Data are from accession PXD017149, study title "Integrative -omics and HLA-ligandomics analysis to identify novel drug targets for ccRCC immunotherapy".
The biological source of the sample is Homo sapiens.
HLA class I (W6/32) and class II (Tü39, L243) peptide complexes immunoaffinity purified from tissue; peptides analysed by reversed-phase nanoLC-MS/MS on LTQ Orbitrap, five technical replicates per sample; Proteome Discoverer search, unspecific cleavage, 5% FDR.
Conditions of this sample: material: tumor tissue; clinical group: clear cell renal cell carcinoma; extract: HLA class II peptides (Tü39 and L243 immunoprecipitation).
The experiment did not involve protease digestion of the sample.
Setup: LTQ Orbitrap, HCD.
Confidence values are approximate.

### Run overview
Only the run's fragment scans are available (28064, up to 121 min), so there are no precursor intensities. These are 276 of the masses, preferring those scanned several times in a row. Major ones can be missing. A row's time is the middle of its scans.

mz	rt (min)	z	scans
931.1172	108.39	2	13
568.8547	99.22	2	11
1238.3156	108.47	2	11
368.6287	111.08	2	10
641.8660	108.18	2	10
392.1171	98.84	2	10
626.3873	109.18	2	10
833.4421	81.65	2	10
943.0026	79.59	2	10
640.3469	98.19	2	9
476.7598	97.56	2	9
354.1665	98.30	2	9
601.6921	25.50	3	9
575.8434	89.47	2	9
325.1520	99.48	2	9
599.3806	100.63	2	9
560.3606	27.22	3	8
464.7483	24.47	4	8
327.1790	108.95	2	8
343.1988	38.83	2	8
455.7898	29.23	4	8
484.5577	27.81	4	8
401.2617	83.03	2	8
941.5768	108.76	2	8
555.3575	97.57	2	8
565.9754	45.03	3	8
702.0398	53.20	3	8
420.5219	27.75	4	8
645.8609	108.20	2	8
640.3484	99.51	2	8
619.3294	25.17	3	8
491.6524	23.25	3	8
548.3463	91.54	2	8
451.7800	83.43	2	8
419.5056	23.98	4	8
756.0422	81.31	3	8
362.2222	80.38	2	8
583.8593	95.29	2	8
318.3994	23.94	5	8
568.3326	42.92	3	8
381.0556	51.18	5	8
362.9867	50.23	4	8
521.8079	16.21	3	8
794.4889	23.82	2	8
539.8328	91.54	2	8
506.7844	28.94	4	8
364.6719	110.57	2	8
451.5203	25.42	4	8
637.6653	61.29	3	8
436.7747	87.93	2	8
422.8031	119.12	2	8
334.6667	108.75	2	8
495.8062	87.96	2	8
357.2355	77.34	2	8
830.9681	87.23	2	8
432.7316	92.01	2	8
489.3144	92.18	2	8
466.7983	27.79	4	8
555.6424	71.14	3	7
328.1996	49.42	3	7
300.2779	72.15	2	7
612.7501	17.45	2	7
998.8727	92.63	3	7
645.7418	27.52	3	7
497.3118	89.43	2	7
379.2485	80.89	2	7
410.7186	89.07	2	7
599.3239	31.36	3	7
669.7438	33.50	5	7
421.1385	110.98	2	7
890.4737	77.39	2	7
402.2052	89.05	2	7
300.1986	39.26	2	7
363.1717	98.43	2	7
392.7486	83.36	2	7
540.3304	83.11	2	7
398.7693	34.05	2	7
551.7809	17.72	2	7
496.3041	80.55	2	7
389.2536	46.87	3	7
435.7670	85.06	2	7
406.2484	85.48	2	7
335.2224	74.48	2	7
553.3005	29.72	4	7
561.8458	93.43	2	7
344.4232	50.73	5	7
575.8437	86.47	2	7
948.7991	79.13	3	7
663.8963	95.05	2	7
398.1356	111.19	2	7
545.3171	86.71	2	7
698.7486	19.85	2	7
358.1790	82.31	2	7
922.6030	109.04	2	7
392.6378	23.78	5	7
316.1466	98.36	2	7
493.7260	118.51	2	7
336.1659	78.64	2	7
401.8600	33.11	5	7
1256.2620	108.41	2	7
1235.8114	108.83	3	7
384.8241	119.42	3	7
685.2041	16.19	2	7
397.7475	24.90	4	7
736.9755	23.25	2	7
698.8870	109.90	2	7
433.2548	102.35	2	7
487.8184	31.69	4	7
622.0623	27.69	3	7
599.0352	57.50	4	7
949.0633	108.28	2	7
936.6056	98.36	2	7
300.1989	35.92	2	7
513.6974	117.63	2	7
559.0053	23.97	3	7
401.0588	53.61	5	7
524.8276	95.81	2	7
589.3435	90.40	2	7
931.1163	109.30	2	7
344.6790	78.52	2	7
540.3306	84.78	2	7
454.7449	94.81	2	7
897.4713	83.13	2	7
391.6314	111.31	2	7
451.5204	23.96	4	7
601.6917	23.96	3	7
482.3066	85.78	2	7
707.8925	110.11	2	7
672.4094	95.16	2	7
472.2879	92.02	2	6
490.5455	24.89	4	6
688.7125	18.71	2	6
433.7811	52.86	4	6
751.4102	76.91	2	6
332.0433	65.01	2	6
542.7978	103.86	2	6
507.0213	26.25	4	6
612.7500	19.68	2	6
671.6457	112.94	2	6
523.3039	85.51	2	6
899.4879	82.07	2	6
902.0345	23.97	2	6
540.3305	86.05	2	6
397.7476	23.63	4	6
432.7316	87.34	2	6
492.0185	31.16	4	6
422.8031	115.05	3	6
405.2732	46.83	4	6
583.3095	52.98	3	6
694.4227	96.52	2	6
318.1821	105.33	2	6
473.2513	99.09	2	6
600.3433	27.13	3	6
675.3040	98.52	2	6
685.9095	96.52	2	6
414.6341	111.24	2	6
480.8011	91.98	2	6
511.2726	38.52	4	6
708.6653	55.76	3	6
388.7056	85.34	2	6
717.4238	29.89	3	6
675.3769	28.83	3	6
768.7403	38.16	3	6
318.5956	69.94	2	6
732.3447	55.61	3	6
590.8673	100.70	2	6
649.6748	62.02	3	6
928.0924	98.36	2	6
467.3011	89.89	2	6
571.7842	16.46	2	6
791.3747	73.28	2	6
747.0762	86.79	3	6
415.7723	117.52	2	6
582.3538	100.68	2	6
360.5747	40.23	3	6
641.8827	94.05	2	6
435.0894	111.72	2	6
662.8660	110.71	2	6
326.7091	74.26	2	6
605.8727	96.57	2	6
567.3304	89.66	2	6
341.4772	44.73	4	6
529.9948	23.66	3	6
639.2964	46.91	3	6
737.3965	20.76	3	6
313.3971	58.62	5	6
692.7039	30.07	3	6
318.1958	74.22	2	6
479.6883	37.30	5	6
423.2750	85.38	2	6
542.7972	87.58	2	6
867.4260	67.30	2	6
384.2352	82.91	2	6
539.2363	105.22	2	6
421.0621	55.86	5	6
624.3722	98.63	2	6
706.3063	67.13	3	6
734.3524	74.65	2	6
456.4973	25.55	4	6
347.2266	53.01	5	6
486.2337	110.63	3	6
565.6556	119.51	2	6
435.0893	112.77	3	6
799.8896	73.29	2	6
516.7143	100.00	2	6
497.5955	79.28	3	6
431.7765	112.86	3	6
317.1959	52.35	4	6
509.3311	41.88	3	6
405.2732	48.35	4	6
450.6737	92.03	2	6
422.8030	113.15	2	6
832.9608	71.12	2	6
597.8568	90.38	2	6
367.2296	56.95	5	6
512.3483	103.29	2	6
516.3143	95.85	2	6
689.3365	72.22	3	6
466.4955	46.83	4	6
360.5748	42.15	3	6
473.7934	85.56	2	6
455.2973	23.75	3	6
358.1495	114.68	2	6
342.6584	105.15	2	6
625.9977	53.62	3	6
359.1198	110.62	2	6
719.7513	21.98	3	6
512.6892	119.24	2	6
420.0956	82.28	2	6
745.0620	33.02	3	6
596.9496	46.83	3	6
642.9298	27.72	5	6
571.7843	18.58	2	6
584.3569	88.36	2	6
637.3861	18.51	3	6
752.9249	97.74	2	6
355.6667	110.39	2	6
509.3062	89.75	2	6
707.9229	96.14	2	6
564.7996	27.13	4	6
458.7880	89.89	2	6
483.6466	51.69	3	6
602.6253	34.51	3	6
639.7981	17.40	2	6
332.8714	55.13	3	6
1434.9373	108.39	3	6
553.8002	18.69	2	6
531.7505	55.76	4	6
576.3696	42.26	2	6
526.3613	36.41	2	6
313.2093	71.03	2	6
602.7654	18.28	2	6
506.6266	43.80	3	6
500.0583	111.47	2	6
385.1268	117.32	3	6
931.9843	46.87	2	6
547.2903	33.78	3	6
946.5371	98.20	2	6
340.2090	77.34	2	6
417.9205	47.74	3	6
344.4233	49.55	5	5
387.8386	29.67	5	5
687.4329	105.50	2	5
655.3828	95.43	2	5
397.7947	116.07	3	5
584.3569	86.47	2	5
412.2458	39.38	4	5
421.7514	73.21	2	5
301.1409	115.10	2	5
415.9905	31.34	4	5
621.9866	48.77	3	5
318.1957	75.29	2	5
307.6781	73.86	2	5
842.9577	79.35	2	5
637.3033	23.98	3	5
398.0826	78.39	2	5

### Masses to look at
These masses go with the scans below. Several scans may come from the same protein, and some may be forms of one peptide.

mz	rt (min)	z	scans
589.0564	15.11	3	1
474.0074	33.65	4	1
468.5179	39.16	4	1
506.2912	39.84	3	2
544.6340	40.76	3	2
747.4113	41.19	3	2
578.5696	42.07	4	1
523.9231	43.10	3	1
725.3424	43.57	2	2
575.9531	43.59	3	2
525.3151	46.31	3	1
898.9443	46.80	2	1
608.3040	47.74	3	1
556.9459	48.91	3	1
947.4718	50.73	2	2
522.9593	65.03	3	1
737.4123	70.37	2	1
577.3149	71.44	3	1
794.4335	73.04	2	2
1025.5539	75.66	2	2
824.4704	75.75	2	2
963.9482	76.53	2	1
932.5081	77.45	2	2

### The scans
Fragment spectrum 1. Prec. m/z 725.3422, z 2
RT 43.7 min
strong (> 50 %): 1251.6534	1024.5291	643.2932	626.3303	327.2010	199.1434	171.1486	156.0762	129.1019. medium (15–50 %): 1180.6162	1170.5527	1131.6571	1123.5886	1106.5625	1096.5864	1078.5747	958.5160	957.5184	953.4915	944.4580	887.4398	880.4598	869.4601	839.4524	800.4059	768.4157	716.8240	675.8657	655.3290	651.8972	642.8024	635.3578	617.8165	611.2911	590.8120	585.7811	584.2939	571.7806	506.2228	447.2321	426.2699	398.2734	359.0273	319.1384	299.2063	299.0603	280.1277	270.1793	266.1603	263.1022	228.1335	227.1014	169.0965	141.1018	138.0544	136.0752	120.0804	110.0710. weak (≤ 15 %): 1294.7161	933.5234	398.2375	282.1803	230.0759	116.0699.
Explained peaks:
m/z 280.1277: y2 +NF
m/z 506.2228: y4 +PE
m/z 169.0965: b2 +PA
m/z 282.1803: b3 +I
m/z 800.4059: b8
m/z 887.4398: b9 +S
m/z 944.4580: b10 +G
m/z 1170.5527: b12 +PE
m/z 585.7811: b12 2+
m/z 642.8024: b13 2+ +N
m/z 263.1022: y2-NH3
m/z 880.4598: b10-CH4SO
m/z 1106.5625: b12-CH4SO
m/z 141.1018: a2
m/z 716.8240: precursor-NH3 2+
m/z 120.0804: F immonium
First choice: PAIM(+15.99)RSGASGPENF, probability 0.99
Another precursor seems to contribute: VVAGVANALAHKYH, 2+, precursor 725.40. Ions: y1 156.0762, b2 199.1434, b3 270.1793, y2 319.1384, b4 327.2010, b5 426.2699, y3 447.2321, y4 584.2939, y5 655.3290, y6 768.4157, y7 839.4524, y8 953.4915, y9 1024.5291, b12 1131.6571, y11 1180.6162, y12 1251.6534, b13 1294.7161

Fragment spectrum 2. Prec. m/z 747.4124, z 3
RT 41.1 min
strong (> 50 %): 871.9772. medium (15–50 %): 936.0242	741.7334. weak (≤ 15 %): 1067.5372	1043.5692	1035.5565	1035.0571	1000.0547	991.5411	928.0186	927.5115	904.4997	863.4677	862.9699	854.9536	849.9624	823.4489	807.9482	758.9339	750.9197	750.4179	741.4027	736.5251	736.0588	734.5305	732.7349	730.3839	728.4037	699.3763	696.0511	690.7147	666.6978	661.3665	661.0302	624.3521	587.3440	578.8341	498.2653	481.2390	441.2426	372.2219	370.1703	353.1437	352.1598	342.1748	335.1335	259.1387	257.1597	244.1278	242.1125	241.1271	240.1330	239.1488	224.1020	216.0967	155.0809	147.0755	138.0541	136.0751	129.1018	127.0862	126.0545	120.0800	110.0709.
Explained peaks:
m/z 147.0755: y1 +Q
m/z 244.1278: y2 +P
m/z 372.2219: y3 +K
m/z 904.4997: y7
m/z 587.3440: y9 2+ +LR
m/z 758.9339: y12 2+ +TIE
m/z 823.4489: y13 2+ +E
m/z 871.9772: y14 2+ +P
m/z 936.0242: y15 2+ +K
m/z 1000.0547: y16 2+ +Q
m/z 1043.5692: y17 2+ +S
m/z 696.0511: y17 3+
m/z 728.4037: y18 3+ +P
m/z 155.0809: b2 +GP
m/z 242.1125: b3 +S
m/z 370.1703: b4 +Q
m/z 498.2653: b5 +K
m/z 1067.5372: b10
m/z 578.8341: y9-NH3 2+
m/z 750.4179: y12-NH3 2+
m/z 862.9699: y14-H2O 2+
m/z 863.4677: y14-NH3 2+
m/z 927.5115: y15-NH3 2+
m/z 991.5411: y16-NH3 2+
m/z 1035.0571: y17-NH3 2+
m/z 224.1020: b3-H2O
m/z 352.1598: b4-H2O
m/z 353.1437: b4-NH3
m/z 481.2390: b5-NH3
m/z 127.0862: a2
m/z 342.1748: a4
m/z 741.4027: precursor-H2O 3+
m/z 741.7334: precursor-NH3 3+
m/z 216.0967: int SQ
m/z 257.1597: int QK
m/z 441.2426: int PSQK
m/z 120.0800: F immonium
m/z 750.9197: y12-NH3 2+ iso1
m/z 928.0186: y15-NH3 2+ iso1
m/z 1035.5565: y17-NH3 2+ iso1
First choice: GPSQKPETIELRTFQRKPQ, probability 0.99

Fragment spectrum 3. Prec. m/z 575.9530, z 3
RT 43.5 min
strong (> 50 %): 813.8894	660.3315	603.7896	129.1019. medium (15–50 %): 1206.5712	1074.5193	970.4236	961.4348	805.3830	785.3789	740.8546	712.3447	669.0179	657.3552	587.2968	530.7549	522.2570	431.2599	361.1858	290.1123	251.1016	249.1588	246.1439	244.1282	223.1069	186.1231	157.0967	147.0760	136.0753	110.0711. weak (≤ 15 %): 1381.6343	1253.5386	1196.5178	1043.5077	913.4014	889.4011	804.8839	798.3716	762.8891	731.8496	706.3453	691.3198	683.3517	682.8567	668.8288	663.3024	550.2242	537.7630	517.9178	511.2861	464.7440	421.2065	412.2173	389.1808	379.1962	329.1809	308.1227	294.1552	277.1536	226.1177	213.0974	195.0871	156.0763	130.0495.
Explained peaks:
m/z 147.0760: y1 +Q
m/z 246.1439: y2 +V
m/z 431.2599: y4 +GK
m/z 657.3552: y6 +PE
m/z 329.1809: y6 2+
m/z 464.7440: y8 2+ +RD
m/z 1043.5077: y9 +D
m/z 522.2570: y9 2+
m/z 1206.5712: y10 +Y
m/z 603.7896: y10 2+
m/z 660.3315: y11 2+ +I
m/z 785.3789: y13 2+ +SY
m/z 813.8894: y14 2+ +G
m/z 157.0967: b2 +VG
m/z 244.1282: b3 +S
m/z 798.3716: b7
m/z 740.8546: b13 2+
m/z 130.0495: y1-NH3
m/z 804.8839: y14-H2O 2+
m/z 805.3830: y14-NH3 2+
m/z 226.1177: b3-H2O
m/z 389.1808: b4-H2O
m/z 731.8496: b13-H2O 2+
m/z 129.1019: a2
m/z 186.1231: int GK
m/z 223.1069: int SY-CO
m/z 249.1588: int YI-CO
m/z 251.1016: int SY
m/z 277.1536: int YI
m/z 290.1123: int GSY-H2O
m/z 308.1227: int GSY
m/z 412.2173: int PEGK
m/z 421.2065: int GSYI
m/z 511.2861: int PEGKV
m/z 550.2242: int YDRD
m/z 136.0753: Y immonium
First choice: VGSYIYDRDPEGKVQ, probability 0.99

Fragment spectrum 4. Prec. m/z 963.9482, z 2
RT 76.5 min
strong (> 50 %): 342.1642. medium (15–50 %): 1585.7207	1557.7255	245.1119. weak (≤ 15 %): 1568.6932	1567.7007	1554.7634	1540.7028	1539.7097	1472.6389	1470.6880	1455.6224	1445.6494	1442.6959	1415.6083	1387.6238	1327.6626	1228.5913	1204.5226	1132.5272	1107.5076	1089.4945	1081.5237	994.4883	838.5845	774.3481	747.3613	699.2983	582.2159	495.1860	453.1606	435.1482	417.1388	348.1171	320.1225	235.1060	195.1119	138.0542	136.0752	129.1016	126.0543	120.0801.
Explained peaks:
m/z 245.1119: y2 +PE
m/z 342.1642: y3 +P
m/z 994.4883: y9
m/z 1081.5237: y10 +S
m/z 1228.5913: y11 +F
m/z 1327.6626: y12 +V
m/z 453.1606: b4
m/z 699.2983: b6 +FV
m/z 1089.4945: b9 +FSR
m/z 1204.5226: b10 +D
m/z 1415.6083: b12 +PN
m/z 1472.6389: b13 +G
m/z 1585.7207: b14 +L
m/z 348.1171: b3-H2O
m/z 435.1482: b4-H2O
m/z 582.2159: b5-H2O
m/z 1455.6224: b13-NH3
m/z 1567.7007: b14-H2O
m/z 1568.6932: b14-NH3
m/z 1387.6238: a12
m/z 1557.7255: a14
m/z 195.1119: int PP
m/z 235.1060: int SF
m/z 120.0801: F immonium
m/z 136.0752: Y immonium
First choice: DSYSFVFSRDPNGLPPE, probability 0.99

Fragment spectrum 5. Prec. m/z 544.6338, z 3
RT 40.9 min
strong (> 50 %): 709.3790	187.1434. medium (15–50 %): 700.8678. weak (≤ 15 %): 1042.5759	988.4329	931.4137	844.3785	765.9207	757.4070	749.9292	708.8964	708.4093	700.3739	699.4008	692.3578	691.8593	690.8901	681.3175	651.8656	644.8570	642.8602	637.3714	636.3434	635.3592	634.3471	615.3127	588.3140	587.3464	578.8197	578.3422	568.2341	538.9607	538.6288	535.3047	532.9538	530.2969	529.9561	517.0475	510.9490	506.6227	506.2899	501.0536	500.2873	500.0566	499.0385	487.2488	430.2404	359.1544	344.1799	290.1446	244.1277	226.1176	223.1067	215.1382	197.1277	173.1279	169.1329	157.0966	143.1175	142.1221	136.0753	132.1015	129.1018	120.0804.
Explained peaks:
m/z 359.1544: y3 +PQD
m/z 487.2488: y4 +K
m/z 244.1277: y4 2+
m/z 588.3140: y9 2+
m/z 644.8570: y10 2+ +L
m/z 430.2404: y10 3+
m/z 709.3790: y11 2+ +E
m/z 765.9207: y12 2+ +I
m/z 510.9490: y12 3+
m/z 215.1382: b2 +TI
m/z 344.1799: b3 +E
m/z 637.3714: b10 2+
m/z 749.9292: b12 2+ +PQ
m/z 636.3434: y10-NH3 2+
m/z 700.3739: y11-H2O 2+
m/z 700.8678: y11-NH3 2+
m/z 757.4070: y12-NH3 2+
m/z 197.1277: b2-H2O
m/z 187.1434: a2
m/z 538.6288: precursor-H2O 3+
m/z 538.9607: precursor-NH3 3+
m/z 226.1176: int PQ
m/z 120.0804: F immonium
First choice: TIELRTFQRKPQD, probability 0.99

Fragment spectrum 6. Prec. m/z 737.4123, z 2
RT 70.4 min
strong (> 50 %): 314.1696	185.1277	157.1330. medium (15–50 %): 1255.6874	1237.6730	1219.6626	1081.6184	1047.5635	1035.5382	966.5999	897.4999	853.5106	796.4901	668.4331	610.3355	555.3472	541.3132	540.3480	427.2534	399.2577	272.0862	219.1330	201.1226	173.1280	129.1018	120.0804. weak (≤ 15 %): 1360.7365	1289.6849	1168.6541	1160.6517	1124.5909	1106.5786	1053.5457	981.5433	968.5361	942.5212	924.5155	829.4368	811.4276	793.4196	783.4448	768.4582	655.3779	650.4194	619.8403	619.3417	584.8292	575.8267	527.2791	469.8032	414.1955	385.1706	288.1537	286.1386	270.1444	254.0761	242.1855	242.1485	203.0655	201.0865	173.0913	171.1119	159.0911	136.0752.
Explained peaks:
m/z 219.1330: y2 +LS
m/z 1047.5635: y10
m/z 1160.6517: y11 +I
m/z 1289.6849: y12 +E
m/z 1360.7365: y13 +A
m/z 185.1277: b2 +IA
m/z 314.1696: b3 +E
m/z 427.2534: b4 +I
m/z 555.3472: b5 +K
m/z 668.4331: b6 +I
m/z 796.4901: b7 +Q
m/z 853.5106: b8 +G
m/z 966.5999: b9 +L
m/z 1081.6184: b10 +D
m/z 541.3132: b10 2+
m/z 1168.6541: b11 +S
m/z 584.8292: b11 2+
m/z 1255.6874: b12 +S
m/z 201.1226: y2-H2O
m/z 288.1537: y3-H2O
m/z 650.4194: b6-H2O
m/z 575.8267: b11-H2O 2+
m/z 1237.6730: b12-H2O
m/z 619.3417: b12-H2O 2+
m/z 157.1330: a2
m/z 399.2577: a4
m/z 171.1119: int GL
m/z 173.0913: int AE-CO
m/z 201.0865: int AE
m/z 203.0655: int DS
m/z 242.1485: int IQ
m/z 242.1855: int IK
m/z 286.1386: int GLD
m/z 414.1955: int QGLD
m/z 619.8403: b12-H2O 2+ iso1
First choice: IAEIKIQGLDSSLS, probability 0.99

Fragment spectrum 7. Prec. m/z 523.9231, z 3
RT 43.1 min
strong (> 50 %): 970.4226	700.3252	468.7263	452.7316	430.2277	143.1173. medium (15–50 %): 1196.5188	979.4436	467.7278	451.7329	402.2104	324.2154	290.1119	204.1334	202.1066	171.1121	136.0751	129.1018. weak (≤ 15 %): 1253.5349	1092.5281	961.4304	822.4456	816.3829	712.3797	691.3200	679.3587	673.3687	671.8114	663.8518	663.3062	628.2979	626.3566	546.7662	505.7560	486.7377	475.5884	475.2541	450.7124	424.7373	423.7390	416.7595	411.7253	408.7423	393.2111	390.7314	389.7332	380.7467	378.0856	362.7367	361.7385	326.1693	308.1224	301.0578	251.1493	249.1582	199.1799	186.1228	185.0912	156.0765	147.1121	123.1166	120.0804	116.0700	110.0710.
Explained peaks:
m/z 147.1121: y1 +K
m/z 204.1334: y2 +G
m/z 430.2277: y4 +PE
m/z 816.3829: y7 +DRD
m/z 979.4436: y8 +Y
m/z 1092.5281: y9 +I
m/z 546.7662: y9 2+
m/z 628.2979: y10 2+ +Y
m/z 671.8114: y11 2+ +S
m/z 700.3252: y12 2+ +G
m/z 171.1121: b2 +AV
m/z 129.1018: y1-H2O
m/z 186.1228: y2-H2O
m/z 961.4304: y8-H2O
m/z 663.3062: y11-NH3 2+
m/z 691.3200: y12-H2O 2+
m/z 143.1173: a2
m/z 290.1119: int GSY-H2O
m/z 308.1224: int GSY
m/z 136.0751: Y immonium
First choice: AVGSYIYDRDPEGK, probability 0.99

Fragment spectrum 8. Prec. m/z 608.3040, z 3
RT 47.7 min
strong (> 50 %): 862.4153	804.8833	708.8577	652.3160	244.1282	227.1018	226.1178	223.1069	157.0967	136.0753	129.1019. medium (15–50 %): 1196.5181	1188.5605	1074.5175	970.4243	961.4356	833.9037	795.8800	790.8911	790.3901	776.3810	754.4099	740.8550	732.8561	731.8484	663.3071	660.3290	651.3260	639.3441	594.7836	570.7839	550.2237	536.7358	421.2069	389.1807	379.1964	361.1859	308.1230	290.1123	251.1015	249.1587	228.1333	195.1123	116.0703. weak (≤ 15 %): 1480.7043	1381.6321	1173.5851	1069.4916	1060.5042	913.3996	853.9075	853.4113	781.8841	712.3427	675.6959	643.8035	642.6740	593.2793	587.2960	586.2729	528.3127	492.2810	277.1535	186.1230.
Against scan 3, the neutral mass is about 97.05 Da heavier. The peaks in common include scan 3's b2, b3 and b13 2+. Moved by the same mass, divided by the ion's charge: scan 3's y4 to 528.3127 (y5 here), y6 to 754.4099 (y7 here), y9 2+ to 570.7839 (y10 2+ here), y10 2+ to 652.3160 (y11 2+ here), y11 2+ to 708.8577 (y12 2+ here).
Explained peaks:
m/z 116.0703: y1 +P
m/z 528.3127: y5
m/z 754.4099: y7 +PE
m/z 570.7839: y10 2+ +DRD
m/z 652.3160: y11 2+ +Y
m/z 708.8577: y12 2+ +I
m/z 833.9037: y14 2+ +SY
m/z 862.4153: y15 2+ +G
m/z 157.0967: b2 +VG
m/z 244.1282: b3 +S
m/z 1069.4916: b9
m/z 1480.7043: b13
m/z 740.8550: b13 2+
m/z 790.3901: b14 2+ +V
m/z 227.1018: y2-NH3
m/z 639.3441: y6-H2O
m/z 643.8035: y11-NH3 2+
m/z 853.4113: y15-H2O 2+
m/z 853.9075: y15-NH3 2+
m/z 226.1178: b3-H2O
m/z 389.1807: b4-H2O
m/z 731.8484: b13-H2O 2+
m/z 129.1019: a2
m/z 186.1230: int GK
m/z 223.1069: int SY-CO
m/z 228.1333: int VQ
m/z 249.1587: int YI-CO
m/z 251.1015: int SY
m/z 277.1535: int YI
m/z 290.1123: int GSY-H2O
m/z 308.1230: int GSY
m/z 421.2069: int GSYI
m/z 550.2237: int YDRD
m/z 136.0753: Y immonium
m/z 790.8911: b14 2+ iso1
First choice: VGSYIYDRDPEGKVQP, probability 0.99

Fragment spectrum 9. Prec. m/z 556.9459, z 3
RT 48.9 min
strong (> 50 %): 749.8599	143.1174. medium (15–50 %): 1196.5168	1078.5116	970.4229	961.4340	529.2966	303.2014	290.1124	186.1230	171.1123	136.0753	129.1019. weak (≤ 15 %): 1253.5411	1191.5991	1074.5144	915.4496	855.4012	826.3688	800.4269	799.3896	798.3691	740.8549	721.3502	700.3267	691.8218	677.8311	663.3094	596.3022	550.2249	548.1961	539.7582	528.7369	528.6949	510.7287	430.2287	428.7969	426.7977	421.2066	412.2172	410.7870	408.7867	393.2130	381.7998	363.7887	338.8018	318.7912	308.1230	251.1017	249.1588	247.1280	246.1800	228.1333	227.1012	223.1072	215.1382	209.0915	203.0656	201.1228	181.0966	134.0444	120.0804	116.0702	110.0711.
Against scan 7, the neutral mass is about 99.07 Da heavier. Recurring here: scan 7's b2. Shifted by that mass: scan 7's y1 to 246.1800 (y2 here), y2 to 303.2014 (y3 here), y4 to 529.2966 (y5 here), y7 to 915.4496 (y8 here), y8 to 1078.5116 (y9 here).
Explained peaks:
m/z 246.1800: y2 +KV
m/z 303.2014: y3 +G
m/z 529.2966: y5 +PE
m/z 800.4269: y7 +RD
m/z 915.4496: y8 +D
m/z 1078.5116: y9 +Y
m/z 539.7582: y9 2+
m/z 1191.5991: y10 +I
m/z 596.3022: y10 2+
m/z 677.8311: y11 2+ +Y
m/z 721.3502: y12 2+ +S
m/z 749.8599: y13 2+ +G
m/z 799.3896: y14 2+ +V
m/z 171.1123: b2 +AV
m/z 228.1333: b3 +G
m/z 740.8549: y13-H2O 2+
m/z 143.1174: a2
m/z 186.1230: int GK
m/z 209.0915: int PE-H2O
m/z 223.1072: int SY-CO
m/z 227.1012: int PE
m/z 251.1017: int SY
m/z 290.1124: int GSY-H2O
m/z 308.1230: int GSY
m/z 412.2172: int PEGK
m/z 421.2066: int GSYI
m/z 550.2249: int YDRD
m/z 136.0753: Y immonium
First choice: AVGSYIYDRDPEGKV, probability 0.99

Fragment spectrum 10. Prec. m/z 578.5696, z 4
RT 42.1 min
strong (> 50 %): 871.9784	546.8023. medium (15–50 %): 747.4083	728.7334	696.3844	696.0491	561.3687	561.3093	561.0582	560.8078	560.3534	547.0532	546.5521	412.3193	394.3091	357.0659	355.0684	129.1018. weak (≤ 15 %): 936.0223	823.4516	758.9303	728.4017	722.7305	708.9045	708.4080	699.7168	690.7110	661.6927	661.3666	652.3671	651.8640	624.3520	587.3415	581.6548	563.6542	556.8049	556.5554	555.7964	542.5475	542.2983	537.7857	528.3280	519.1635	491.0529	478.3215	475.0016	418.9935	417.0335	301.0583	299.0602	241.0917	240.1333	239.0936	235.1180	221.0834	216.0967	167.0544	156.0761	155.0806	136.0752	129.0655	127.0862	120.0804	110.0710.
Compared with scan 2, the neutral mass is about 71.03 Da heavier. Recurring here: scan 2's y9 2+, y12 2+, y13 2+, y14 2+, y15 2+, y17 3+ and y18 3+.
Explained peaks:
m/z 528.3280: y4
m/z 587.3415: y9 2+
m/z 651.8640: y10 2+ +E
m/z 708.4080: y11 2+ +I
m/z 758.9303: y12 2+ +T
m/z 823.4516: y13 2+ +E
m/z 871.9784: y14 2+ +P
m/z 581.6548: y14 3+
m/z 936.0223: y15 2+ +K
m/z 624.3520: y15 3+
m/z 696.0491: y17 3+ +SQ
m/z 728.4017: y18 3+ +P
m/z 546.5521: y18 4+
m/z 747.4083: y19 3+ +G
m/z 560.8078: y19 4+
m/z 129.0655: b2 +AG
m/z 120.0804: F immonium
m/z 546.8023: y18 4+ iso1
m/z 547.0532: y18 4+ iso2
m/z 561.0582: y19 4+ iso1
m/z 561.3093: y19 4+ iso2
m/z 652.3671: y10 2+ iso1
m/z 696.3844: y17 3+ iso1
m/z 708.9045: y11 2+ iso1
m/z 728.7334: y18 3+ iso1
First choice: AGPSQKPETIELRTFQRKPQ, probability 0.99

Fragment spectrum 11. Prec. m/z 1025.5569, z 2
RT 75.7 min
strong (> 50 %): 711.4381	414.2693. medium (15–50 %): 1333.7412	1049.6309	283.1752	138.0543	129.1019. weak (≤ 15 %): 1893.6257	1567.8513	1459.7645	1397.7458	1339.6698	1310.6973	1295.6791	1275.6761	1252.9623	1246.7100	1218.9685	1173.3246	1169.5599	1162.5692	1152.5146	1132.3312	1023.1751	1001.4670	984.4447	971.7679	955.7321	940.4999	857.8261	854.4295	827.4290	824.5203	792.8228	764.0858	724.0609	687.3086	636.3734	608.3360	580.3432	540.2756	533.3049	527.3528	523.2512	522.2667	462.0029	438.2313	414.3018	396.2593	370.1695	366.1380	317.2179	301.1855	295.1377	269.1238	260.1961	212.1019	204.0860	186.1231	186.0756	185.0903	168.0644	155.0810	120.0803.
Explained peaks:
m/z 260.1961: y2 +KI
m/z 317.2179: y3 +G
m/z 414.2693: y4 +P
m/z 527.3528: y5 +L
m/z 711.4381: y7 +PS
m/z 824.5203: y8 +L
m/z 1049.6309: y11 +PGA
m/z 1310.6973: y14 +GGM(+15.99)
m/z 1397.7458: y15 +S
m/z 1567.8513: y17 +GL
m/z 940.4999: y20 2+ +PNT
m/z 540.2756: b6
m/z 854.4295: b10
m/z 1001.4670: b11 +M(+15.99)
m/z 1339.6698: b15
m/z 396.2593: y4-H2O
m/z 1246.7100: y14-CH4SO
m/z 1333.7412: y15-CH4SO
m/z 522.2667: b6-H2O
m/z 523.2512: b6-NH3
m/z 984.4447: b11-NH3
m/z 155.0810: int GP
m/z 185.0903: int PS
m/z 186.1231: int GK
m/z 212.1019: int PN
m/z 269.1238: int GPN
m/z 283.1752: int PGK
m/z 370.1695: int GPNT
m/z 580.3432: int PSLPGK
First choice: LGPNTGLSGGM(+15.99)PGALPSLPGKI, probability 0.99

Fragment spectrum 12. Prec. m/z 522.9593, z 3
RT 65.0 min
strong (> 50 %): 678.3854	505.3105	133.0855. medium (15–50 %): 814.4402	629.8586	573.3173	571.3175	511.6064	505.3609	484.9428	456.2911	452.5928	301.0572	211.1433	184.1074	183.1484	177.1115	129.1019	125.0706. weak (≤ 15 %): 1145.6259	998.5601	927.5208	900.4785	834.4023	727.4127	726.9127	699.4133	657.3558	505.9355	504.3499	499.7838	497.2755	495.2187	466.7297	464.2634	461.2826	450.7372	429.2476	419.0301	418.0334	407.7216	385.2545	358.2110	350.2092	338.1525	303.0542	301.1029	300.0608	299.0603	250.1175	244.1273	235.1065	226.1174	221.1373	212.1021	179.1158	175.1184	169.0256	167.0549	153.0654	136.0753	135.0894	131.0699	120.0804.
Explained peaks:
m/z 175.1184: y1 +R
m/z 385.2545: y3 +PL
m/z 456.2911: y4 +A
m/z 571.3175: y5 +D
m/z 699.4133: y6 +K
m/z 350.2092: y6 2+
m/z 814.4402: y7 +D
m/z 407.7216: y7 2+
m/z 927.5208: y8 +L
m/z 464.2634: y8 2+
m/z 998.5601: y9 +A
m/z 499.7838: y9 2+
m/z 1145.6259: y10 +F
m/z 573.3173: y10 2+
m/z 629.8586: y11 2+ +L
m/z 678.3854: y12 2+ +P
m/z 452.5928: y12 3+
m/z 726.9127: y13 2+ +P
m/z 484.9428: y13 3+
m/z 212.1021: b2 +NP
m/z 184.1074: a2
m/z 358.2110: int PLF
m/z 429.2476: int PLFA
m/z 657.3558: int PLFALD
m/z 120.0804: F immonium
m/z 727.4127: y13 2+ iso1
First choice: NPPLFALDKDAPLR, probability 0.99

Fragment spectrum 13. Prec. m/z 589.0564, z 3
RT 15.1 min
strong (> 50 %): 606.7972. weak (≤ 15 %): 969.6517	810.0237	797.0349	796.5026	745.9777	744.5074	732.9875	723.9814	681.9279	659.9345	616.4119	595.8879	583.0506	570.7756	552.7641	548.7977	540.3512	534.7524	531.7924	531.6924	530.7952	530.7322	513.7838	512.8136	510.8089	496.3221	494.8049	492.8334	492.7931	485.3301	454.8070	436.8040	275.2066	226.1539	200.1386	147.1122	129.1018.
Explained peaks:
m/z 147.1122: y1 +K
m/z 275.2066: y2 +K
m/z 616.4119: y6
m/z 744.5074: y7 +K
m/z 436.8040: y8 2+ +K
m/z 969.6517: y9 +P
m/z 485.3301: y9 2+
m/z 732.9875: y14 2+
m/z 797.0349: y15 2+ +K
m/z 531.6924: y15 3+
m/z 796.5026: b8
m/z 681.9279: b14 2+
m/z 745.9777: b15 2+ +K
m/z 810.0237: b16 2+ +K
m/z 129.1018: y1-H2O
m/z 583.0506: precursor-H2O 3+
First choice: TAKPKAAKPKKAAAKKK, probability 0.99

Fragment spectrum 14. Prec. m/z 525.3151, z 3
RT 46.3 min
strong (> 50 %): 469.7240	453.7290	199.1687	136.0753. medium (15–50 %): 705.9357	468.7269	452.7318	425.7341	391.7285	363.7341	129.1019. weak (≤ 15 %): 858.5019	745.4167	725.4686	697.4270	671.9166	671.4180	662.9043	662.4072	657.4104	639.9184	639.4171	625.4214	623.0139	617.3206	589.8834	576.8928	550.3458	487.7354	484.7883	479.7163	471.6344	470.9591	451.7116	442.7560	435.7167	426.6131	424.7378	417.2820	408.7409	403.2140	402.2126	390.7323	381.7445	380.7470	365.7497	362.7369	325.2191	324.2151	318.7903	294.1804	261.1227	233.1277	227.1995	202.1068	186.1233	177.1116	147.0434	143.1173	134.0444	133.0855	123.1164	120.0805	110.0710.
Explained peaks:
m/z 134.0444: y1 +D
m/z 617.3206: y6
m/z 745.4167: y7 +K
m/z 858.5019: y8 +L
m/z 550.3458: y10 2+ +KI
m/z 657.4104: y12 2+ +TI
m/z 705.9357: y13 2+ +P
m/z 470.9591: y13 3+
m/z 261.1227: b2 +YP
m/z 671.4180: b12 2+
m/z 697.4270: y13-NH3 2+
m/z 662.4072: b12-H2O 2+
m/z 662.9043: b12-NH3 2+
m/z 233.1277: a2
m/z 136.0753: Y immonium
m/z 671.9166: b12 2+ iso1
First choice: YPTIKILKKGQAVD, probability 0.99

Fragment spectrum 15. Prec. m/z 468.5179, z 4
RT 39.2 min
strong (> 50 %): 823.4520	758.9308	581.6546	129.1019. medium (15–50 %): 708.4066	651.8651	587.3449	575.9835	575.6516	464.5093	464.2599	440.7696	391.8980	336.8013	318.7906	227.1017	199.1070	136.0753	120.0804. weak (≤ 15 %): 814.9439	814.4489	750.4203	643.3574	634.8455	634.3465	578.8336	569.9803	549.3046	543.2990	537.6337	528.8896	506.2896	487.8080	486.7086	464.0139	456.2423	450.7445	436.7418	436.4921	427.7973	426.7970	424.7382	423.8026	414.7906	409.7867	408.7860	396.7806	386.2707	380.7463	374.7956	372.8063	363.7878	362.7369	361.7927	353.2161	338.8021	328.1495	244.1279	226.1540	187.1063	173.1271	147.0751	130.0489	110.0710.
Relative to scan 2, the neutral mass is about 369.17 Da lighter. Recurring here: that scan's y1, y2, y9 2+, y12 2+ and y13 2+.
Explained peaks:
m/z 147.0751: y1 +Q
m/z 244.1279: y2 +P
m/z 587.3449: y9 2+
m/z 391.8980: y9 3+
m/z 651.8651: y10 2+ +E
m/z 708.4066: y11 2+ +I
m/z 758.9308: y12 2+ +T
m/z 506.2896: y12 3+
m/z 823.4520: y13 2+ +E
m/z 549.3046: y13 3+
m/z 581.6546: y14 3+ +P
m/z 436.4921: y14 4+
m/z 226.1540: b2 +KP
m/z 456.2423: b4 +ET
m/z 750.4203: b12 2+
m/z 130.0489: y1-NH3
m/z 227.1017: y2-NH3
m/z 578.8336: y9-NH3 2+
m/z 643.3574: y10-NH3 2+
m/z 814.4489: y13-H2O 2+
m/z 814.9439: y13-NH3 2+
m/z 464.0139: precursor-H2O 4+
m/z 464.2599: precursor-NH3 4+
m/z 328.1495: int PET
m/z 120.0804: F immonium
m/z 436.7418: y14 4+ iso1
m/z 464.5093: precursor-NH3 4+ iso1
First choice: KPETIELRTFQRKPQ, probability 0.99

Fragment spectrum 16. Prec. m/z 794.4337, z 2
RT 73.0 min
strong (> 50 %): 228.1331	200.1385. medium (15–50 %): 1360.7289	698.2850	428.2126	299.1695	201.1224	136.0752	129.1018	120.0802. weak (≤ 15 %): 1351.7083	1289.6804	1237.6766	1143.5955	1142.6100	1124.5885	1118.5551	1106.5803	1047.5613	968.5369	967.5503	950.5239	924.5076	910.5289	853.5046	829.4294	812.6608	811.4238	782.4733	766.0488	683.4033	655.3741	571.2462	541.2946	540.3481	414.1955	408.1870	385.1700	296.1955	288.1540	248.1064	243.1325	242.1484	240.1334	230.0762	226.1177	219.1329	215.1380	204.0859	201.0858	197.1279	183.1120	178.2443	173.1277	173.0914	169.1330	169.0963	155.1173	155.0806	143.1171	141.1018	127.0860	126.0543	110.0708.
Against scan 6, the neutral mass is about 114.04 Da heavier. Shared peaks include scan 6's y2, y10, y12 and y13. Moved by the same mass: that scan's b2 to 299.1695 (b3 here), b3 to 428.2126 (b4 here), b4 to 541.2946 (b5 here), b6 to 782.4733 (b7 here), b7 to 910.5289 (b8 here).
Explained peaks:
m/z 219.1329: y2 +LS
m/z 1047.5613: y10
m/z 1289.6804: y12 +EI
m/z 1360.7289: y13 +A
m/z 228.1331: b2 +NI
m/z 299.1695: b3 +A
m/z 428.2126: b4 +E
m/z 541.2946: b5 +I
m/z 782.4733: b7 +KI
m/z 910.5289: b8 +Q
m/z 967.5503: b9 +G
m/z 201.1224: y2-H2O
m/z 288.1540: y3-H2O
m/z 950.5239: b9-NH3
m/z 1351.7083: b13-H2O
m/z 200.1385: a2
m/z 173.0914: int AE-CO
m/z 201.0858: int AE
m/z 215.1380: int EI-CO
m/z 242.1484: int IQ
m/z 243.1325: int EI
m/z 414.1955: int QGLD
First choice: NIAEIKIQGLDSSLS, probability 0.99

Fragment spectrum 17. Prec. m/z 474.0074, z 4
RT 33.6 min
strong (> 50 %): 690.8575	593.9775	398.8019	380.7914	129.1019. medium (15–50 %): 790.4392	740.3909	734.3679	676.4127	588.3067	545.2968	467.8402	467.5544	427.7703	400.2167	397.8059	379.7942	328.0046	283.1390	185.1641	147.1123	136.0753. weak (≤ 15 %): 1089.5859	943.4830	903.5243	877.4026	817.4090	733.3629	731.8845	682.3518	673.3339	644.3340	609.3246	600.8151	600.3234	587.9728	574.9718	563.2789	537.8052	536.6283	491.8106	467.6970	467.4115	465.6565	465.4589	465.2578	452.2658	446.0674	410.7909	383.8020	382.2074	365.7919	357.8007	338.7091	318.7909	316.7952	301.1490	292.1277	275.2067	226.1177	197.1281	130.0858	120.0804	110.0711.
Explained peaks:
m/z 147.1123: y1 +K
m/z 275.2067: y2 +K
m/z 790.4392: y6
m/z 903.5243: y7 +I
m/z 452.2658: y7 2+
m/z 1089.5859: y9 +GE
m/z 545.2968: y9 2+
m/z 609.3246: y10 2+ +Q
m/z 690.8575: y11 2+ +Y
m/z 740.3909: y12 2+ +V
m/z 536.6283: y13 3+ +K
m/z 574.9718: y14 3+ +D
m/z 593.9775: y15 3+ +G
m/z 129.1019: y1-H2O
m/z 130.0858: y1-NH3
m/z 600.3234: y10-H2O 2+
m/z 600.8151: y10-NH3 2+
m/z 731.8845: y12-NH3 2+
m/z 301.1490: int GDK
m/z 400.2167: int GDKV
m/z 136.0753: Y immonium
First choice: IGDKVYQGEITEREKK, probability 0.99

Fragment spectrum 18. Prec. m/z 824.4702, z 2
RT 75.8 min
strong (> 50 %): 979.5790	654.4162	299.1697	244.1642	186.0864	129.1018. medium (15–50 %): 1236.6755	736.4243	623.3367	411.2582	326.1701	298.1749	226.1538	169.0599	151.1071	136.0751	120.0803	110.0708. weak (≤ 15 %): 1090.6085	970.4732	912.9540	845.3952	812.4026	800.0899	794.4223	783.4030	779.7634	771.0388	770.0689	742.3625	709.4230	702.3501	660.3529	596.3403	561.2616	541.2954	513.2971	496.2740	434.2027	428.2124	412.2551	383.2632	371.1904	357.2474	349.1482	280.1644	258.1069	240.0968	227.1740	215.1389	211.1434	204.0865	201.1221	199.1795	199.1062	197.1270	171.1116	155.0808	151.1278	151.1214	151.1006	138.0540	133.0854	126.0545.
Explained peaks:
m/z 244.1642: y2 +PK
m/z 357.2474: y3 +I
m/z 654.4162: y6 +PSL
m/z 979.5790: y9 +PLD
m/z 1236.6755: y11 +EQ
m/z 186.0864: b2 +GQ
m/z 299.1697: b3 +I
m/z 412.2551: b4 +L
m/z 541.2954: b5 +E
m/z 129.1018: y1-H2O
m/z 226.1538: y2-H2O
m/z 1090.6085: y10-NH3
m/z 169.0599: b2-NH3
m/z 513.2971: a5
m/z 280.1644: int PSL-H2O
m/z 298.1749: int PSL
m/z 326.1701: int PLD
m/z 371.1904: int LEQ
m/z 411.2582: int PSLI
m/z 623.3367: int PLDPSL
First choice: GQILEQPLDPSLIPK, probability 0.99

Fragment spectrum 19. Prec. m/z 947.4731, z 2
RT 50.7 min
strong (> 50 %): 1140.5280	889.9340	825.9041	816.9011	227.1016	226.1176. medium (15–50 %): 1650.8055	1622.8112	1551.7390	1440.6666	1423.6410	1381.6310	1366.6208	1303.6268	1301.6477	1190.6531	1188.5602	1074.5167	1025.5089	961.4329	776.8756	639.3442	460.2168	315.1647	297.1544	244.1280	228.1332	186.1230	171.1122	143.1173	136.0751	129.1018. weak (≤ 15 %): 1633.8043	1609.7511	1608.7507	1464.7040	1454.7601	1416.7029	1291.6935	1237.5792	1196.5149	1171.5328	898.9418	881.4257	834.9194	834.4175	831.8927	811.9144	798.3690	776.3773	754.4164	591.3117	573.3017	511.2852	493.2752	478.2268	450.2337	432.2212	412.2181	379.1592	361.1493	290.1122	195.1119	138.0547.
Compared with scan 8, this peptide measures about 71.04 Da heavier. Moved by the same mass, divided by the ion's charge: that scan's b2 to 228.1332 (b3 here), b3 to 315.1647 (b4 here), b9 to 1140.5280 (b10 here), b13 to 1551.7390 (b14 here), b13 2+ to 776.3773 (b14 2+ here).
Explained peaks:
m/z 244.1280: y2 +QP
m/z 1303.6268: y11
m/z 1416.7029: y12 +I
m/z 171.1122: b2 +AV
m/z 228.1332: b3 +G
m/z 315.1647: b4 +S
m/z 478.2268: b5 +Y
m/z 591.3117: b6 +I
m/z 1025.5089: b9 +YDR
m/z 1140.5280: b10 +D
m/z 1237.5792: b11 +P
m/z 1366.6208: b12 +E
m/z 1423.6410: b13 +G
m/z 1551.7390: b14 +K
m/z 776.3773: b14 2+
m/z 1650.8055: b15 +V
m/z 825.9041: b15 2+
m/z 889.9340: b16 2+ +Q
m/z 226.1176: y2-H2O
m/z 227.1016: y2-NH3
m/z 511.2852: y5-NH3
m/z 639.3442: y6-H2O
m/z 297.1544: b4-H2O
m/z 460.2168: b5-H2O
m/z 573.3017: b6-H2O
m/z 816.9011: b15-H2O 2+
m/z 881.4257: b16-NH3 2+
m/z 143.1173: a2
m/z 450.2337: a5
m/z 1622.8112: a15
m/z 186.1230: int GK
m/z 412.2181: int PEGK
m/z 136.0751: Y immonium
First choice: AVGSYIYDRDPEGKVQP, probability 0.99

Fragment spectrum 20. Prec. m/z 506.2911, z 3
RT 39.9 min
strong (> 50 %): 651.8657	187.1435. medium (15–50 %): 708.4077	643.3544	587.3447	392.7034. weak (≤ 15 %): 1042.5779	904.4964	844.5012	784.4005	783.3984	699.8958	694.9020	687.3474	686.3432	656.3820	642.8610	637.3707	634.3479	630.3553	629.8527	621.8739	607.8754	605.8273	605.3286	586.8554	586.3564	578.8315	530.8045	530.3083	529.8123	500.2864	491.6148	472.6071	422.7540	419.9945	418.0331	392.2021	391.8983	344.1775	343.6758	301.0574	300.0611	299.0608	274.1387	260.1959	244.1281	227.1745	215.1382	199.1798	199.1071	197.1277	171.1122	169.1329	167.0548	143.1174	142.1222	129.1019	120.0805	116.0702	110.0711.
Against scan 5, the neutral mass is about 115.03 Da lighter. Shared peaks include scan 5's b2, b3 and b10 2+. Shifted by that mass, divided by the ion's charge: that scan's y3 to 244.1281 (y2 here), y9 2+ to 530.8045 (y8 2+ here), y10 2+ to 587.3447 (y9 2+ here), y10 3+ to 391.8983 (y9 3+ here), y11 2+ to 651.8657 (y10 2+ here).
Explained peaks:
m/z 244.1281: y2 +PQ
m/z 656.3820: y5 +QRK
m/z 904.4964: y7 +TF
m/z 530.8045: y8 2+ +R
m/z 587.3447: y9 2+ +L
m/z 391.8983: y9 3+
m/z 651.8657: y10 2+ +E
m/z 708.4077: y11 2+ +I
m/z 472.6071: y11 3+
m/z 215.1382: b2 +TI
m/z 344.1775: b3 +E
m/z 637.3707: b10 2+
m/z 1042.5779: y8-H2O
m/z 578.8315: y9-NH3 2+
m/z 642.8610: y10-H2O 2+
m/z 643.3544: y10-NH3 2+
m/z 699.8958: y11-NH3 2+
m/z 197.1277: b2-H2O
m/z 187.1435: a2
m/z 500.2864: precursor-H2O 3+
m/z 120.0805: F immonium
First choice: TIELRTFQRKPQ, probability 0.99

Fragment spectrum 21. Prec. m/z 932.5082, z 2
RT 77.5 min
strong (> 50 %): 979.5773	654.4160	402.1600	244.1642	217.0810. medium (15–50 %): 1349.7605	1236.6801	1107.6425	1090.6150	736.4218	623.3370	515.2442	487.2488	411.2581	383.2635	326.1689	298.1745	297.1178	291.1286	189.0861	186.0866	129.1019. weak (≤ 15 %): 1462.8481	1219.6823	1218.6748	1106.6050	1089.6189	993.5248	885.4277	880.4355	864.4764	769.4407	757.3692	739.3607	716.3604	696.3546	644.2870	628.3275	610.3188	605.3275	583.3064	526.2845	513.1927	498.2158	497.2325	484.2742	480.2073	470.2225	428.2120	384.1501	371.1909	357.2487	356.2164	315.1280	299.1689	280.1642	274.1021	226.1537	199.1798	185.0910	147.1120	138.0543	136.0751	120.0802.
Relative to scan 18, this peptide measures about 216.08 Da heavier. Shared peaks include that scan's y2, y3, y6, y9 and y11. Shifted by that mass: scan 18's b2 to 402.1600 (b4 here), b3 to 515.2442 (b5 here), b4 to 628.3275 (b6 here), b5 to 757.3692 (b7 here).
Explained peaks:
m/z 147.1120: y1 +K
m/z 244.1642: y2 +P
m/z 357.2487: y3 +I
m/z 654.4160: y6 +PSL
m/z 769.4407: y7 +D
m/z 979.5773: y9 +PL
m/z 1107.6425: y10 +Q
m/z 1236.6801: y11 +E
m/z 1349.7605: y12 +L
m/z 1462.8481: y13 +I
m/z 217.0810: b2 +SE
m/z 274.1021: b3 +G
m/z 402.1600: b4 +Q
m/z 515.2442: b5 +I
m/z 628.3275: b6 +L
m/z 757.3692: b7 +E
m/z 885.4277: b8 +Q
m/z 129.1019: y1-H2O
m/z 226.1537: y2-H2O
m/z 1089.6189: y10-H2O
m/z 1090.6150: y10-NH3
m/z 1218.6748: y11-H2O
m/z 384.1501: b4-H2O
m/z 497.2325: b5-H2O
m/z 498.2158: b5-NH3
m/z 610.3188: b6-H2O
m/z 739.3607: b7-H2O
m/z 189.0861: a2
m/z 487.2488: a5
m/z 185.0910: int PS
m/z 186.0866: int GQ
m/z 280.1642: int PSL-H2O
m/z 297.1178: int EGQ-H2O
m/z 298.1745: int PSL
m/z 299.1689: int GQI
m/z 315.1280: int EGQ
m/z 326.1689: int PLD
m/z 356.2164: int ILE
m/z 371.1909: int LEQ
m/z 411.2581: int PSLI
m/z 428.2120: int EGQI
m/z 484.2742: int QILE
m/z 623.3370: int PLDPSL
m/z 1219.6823: y11-H2O iso1
First choice: SEGQILEQPLDPSLIPK, probability 0.99

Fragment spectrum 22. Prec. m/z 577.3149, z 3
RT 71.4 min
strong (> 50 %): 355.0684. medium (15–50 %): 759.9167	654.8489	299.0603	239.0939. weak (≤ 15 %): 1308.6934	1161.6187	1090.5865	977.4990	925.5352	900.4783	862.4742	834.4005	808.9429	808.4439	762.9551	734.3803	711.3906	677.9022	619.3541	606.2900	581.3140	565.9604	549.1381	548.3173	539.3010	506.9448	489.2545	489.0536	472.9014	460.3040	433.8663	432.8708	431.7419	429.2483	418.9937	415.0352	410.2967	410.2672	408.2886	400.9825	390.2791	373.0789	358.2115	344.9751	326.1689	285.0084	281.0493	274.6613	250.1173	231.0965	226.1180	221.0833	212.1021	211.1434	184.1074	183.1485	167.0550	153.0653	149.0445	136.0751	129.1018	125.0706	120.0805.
Compared with scan 12, the neutral mass is about 163.07 Da heavier. Shared peaks include scan 12's b2. Shifted by that mass, divided by the ion's charge: that scan's y3 to 548.3173 (y4 here), y4 to 619.3541 (y5 here), y5 to 734.3803 (y6 here), y6 to 862.4742 (y7 here), y6 2+ to 431.7419 (y7 2+ here).
Explained peaks:
m/z 548.3173: y4
m/z 274.6613: y4 2+
m/z 619.3541: y5 +A
m/z 734.3803: y6 +D
m/z 862.4742: y7 +K
m/z 431.7419: y7 2+
m/z 977.4990: y8 +D
m/z 489.2545: y8 2+
m/z 1090.5865: y9 +L
m/z 1161.6187: y10 +A
m/z 581.3140: y10 2+
m/z 1308.6934: y11 +F
m/z 654.8489: y11 2+
m/z 711.3906: y12 2+ +L
m/z 759.9167: y13 2+ +P
m/z 506.9448: y13 3+
m/z 808.4439: y14 2+ +P
m/z 539.3010: y14 3+
m/z 212.1021: b2 +NP
m/z 184.1074: a2
m/z 358.2115: int PLF
m/z 429.2483: int PLFA
m/z 120.0805: F immonium
m/z 136.0751: Y immonium
m/z 808.9429: y14 2+ iso1
First choice: NPPLFALDKDAPLRY, probability 0.99

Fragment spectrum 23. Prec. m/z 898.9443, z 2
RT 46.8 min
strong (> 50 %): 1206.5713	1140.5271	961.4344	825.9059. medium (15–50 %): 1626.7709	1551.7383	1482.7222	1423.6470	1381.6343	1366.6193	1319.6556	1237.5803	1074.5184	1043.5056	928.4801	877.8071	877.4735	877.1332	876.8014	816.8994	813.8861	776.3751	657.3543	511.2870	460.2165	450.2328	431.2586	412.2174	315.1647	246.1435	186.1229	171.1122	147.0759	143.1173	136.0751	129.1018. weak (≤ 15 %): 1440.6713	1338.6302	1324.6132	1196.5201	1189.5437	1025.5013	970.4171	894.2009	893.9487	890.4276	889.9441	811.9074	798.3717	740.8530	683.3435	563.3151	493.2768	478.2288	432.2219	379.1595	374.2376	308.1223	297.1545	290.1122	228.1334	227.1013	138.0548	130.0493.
Against scan 3, this peptide measures about 71.04 Da heavier. Recurring here: scan 3's y1, y2, y4, y6, y9, y10 and y14 2+. Shifted by that mass, divided by the ion's charge: scan 3's b2 to 228.1334 (b3 here), b3 to 315.1647 (b4 here), b13 2+ to 776.3751 (b14 2+ here).
Explained peaks:
m/z 147.0759: y1 +Q
m/z 246.1435: y2 +V
m/z 374.2376: y3 +K
m/z 431.2586: y4 +G
m/z 657.3543: y6 +PE
m/z 928.4801: y8 +RD
m/z 1043.5056: y9 +D
m/z 1206.5713: y10 +Y
m/z 1319.6556: y11 +I
m/z 1482.7222: y12 +Y
m/z 1626.7709: y14 +GS
m/z 813.8861: y14 2+
m/z 171.1122: b2 +AV
m/z 228.1334: b3 +G
m/z 315.1647: b4 +S
m/z 478.2288: b5 +Y
m/z 1025.5013: b9
m/z 1140.5271: b10 +D
m/z 1237.5803: b11 +P
m/z 1366.6193: b12 +E
m/z 1423.6470: b13 +G
m/z 1551.7383: b14 +K
m/z 776.3751: b14 2+
m/z 825.9059: b15 2+ +V
m/z 130.0493: y1-NH3
m/z 1189.5437: y10-NH3
m/z 297.1545: b4-H2O
m/z 460.2165: b5-H2O
m/z 816.8994: b15-H2O 2+
m/z 143.1173: a2
m/z 450.2328: a5
m/z 1338.6302: a12
m/z 889.9441: precursor-H2O 2+
m/z 890.4276: precursor-NH3 2+
m/z 186.1229: int GK
m/z 227.1013: int PE
m/z 290.1122: int GSY-H2O
m/z 308.1223: int GSY
m/z 412.2174: int PEGK
m/z 511.2870: int PEGKV
m/z 136.0751: Y immonium
First choice: AVGSYIYDRDPEGKVQ, probability 0.99

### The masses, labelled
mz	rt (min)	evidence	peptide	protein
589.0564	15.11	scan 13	TAKPKAAKPKKAAAKKK	H1-4
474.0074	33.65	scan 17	IGDKVYQGEITEREKK	ITIH5
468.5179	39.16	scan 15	KPETIELRTFQRKPQ	THBS4
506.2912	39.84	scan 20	TIELRTFQRKPQ	THBS4
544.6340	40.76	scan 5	TIELRTFQRKPQD	THBS4
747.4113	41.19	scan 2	GPSQKPETIELRTFQRKPQ	THBS4
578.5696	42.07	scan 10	AGPSQKPETIELRTFQRKPQ	THBS4
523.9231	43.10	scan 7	AVGSYIYDRDPEGK	CRIP2
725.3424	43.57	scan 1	PAIM(+15.99)RSGASGPENF	TLN1
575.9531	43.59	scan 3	VGSYIYDRDPEGKVQ	CRIP2
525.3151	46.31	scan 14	YPTIKILKKGQAVD	PDIA4
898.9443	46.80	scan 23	AVGSYIYDRDPEGKVQ	CRIP2
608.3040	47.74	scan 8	VGSYIYDRDPEGKVQP	CRIP2
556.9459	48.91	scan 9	AVGSYIYDRDPEGKV	CRIP2
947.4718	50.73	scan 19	AVGSYIYDRDPEGKVQP	CRIP2
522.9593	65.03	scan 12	NPPLFALDKDAPLR	CLSTN3
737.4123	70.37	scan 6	IAEIKIQGLDSSLS	VPS13C
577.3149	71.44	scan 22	NPPLFALDKDAPLRY	CLSTN3
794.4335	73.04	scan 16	NIAEIKIQGLDSSLS	VPS13C
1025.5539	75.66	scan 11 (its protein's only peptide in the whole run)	LGPNTGLSGGM(+15.99)PGALPSLPGKI	TOMM22 (rests on one peptide)
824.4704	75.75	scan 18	GQILEQPLDPSLIPK	CCDC80
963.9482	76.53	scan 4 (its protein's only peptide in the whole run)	DSYSFVFSRDPNGLPPE	RBP4 (rests on one peptide)
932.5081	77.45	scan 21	SEGQILEQPLDPSLIPK	CCDC80

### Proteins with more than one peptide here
- Scans 2, 5, 10, 15 and 20: 5 peptides of Thrombospondin-4 (THBS4, P35443). These scans cover residues 161-181 of its 961 residues.
- Scans 3, 7, 8, 9, 19 and 23: 6 peptides of Cysteine-rich protein 2 (CRIP2, P52943). These scans cover residues 192-208 of its 208 residues.
- Scans 6 and 16: 2 peptides of Intermembrane lipid transfer protein VPS13C (VPS13C, Q709C8). These scans cover residues 1103-1117 of its 3753 residues.
- Scans 12 and 22: 2 peptides of Calsyntenin-3 (CLSTN3, Q9BQT9). These scans cover residues 47-61 of its 956 residues.
- Scans 18 and 21: 2 peptides of Coiled-coil domain-containing protein 80 (CCDC80, Q76M96). These scans cover residues 205-221 of its 950 residues.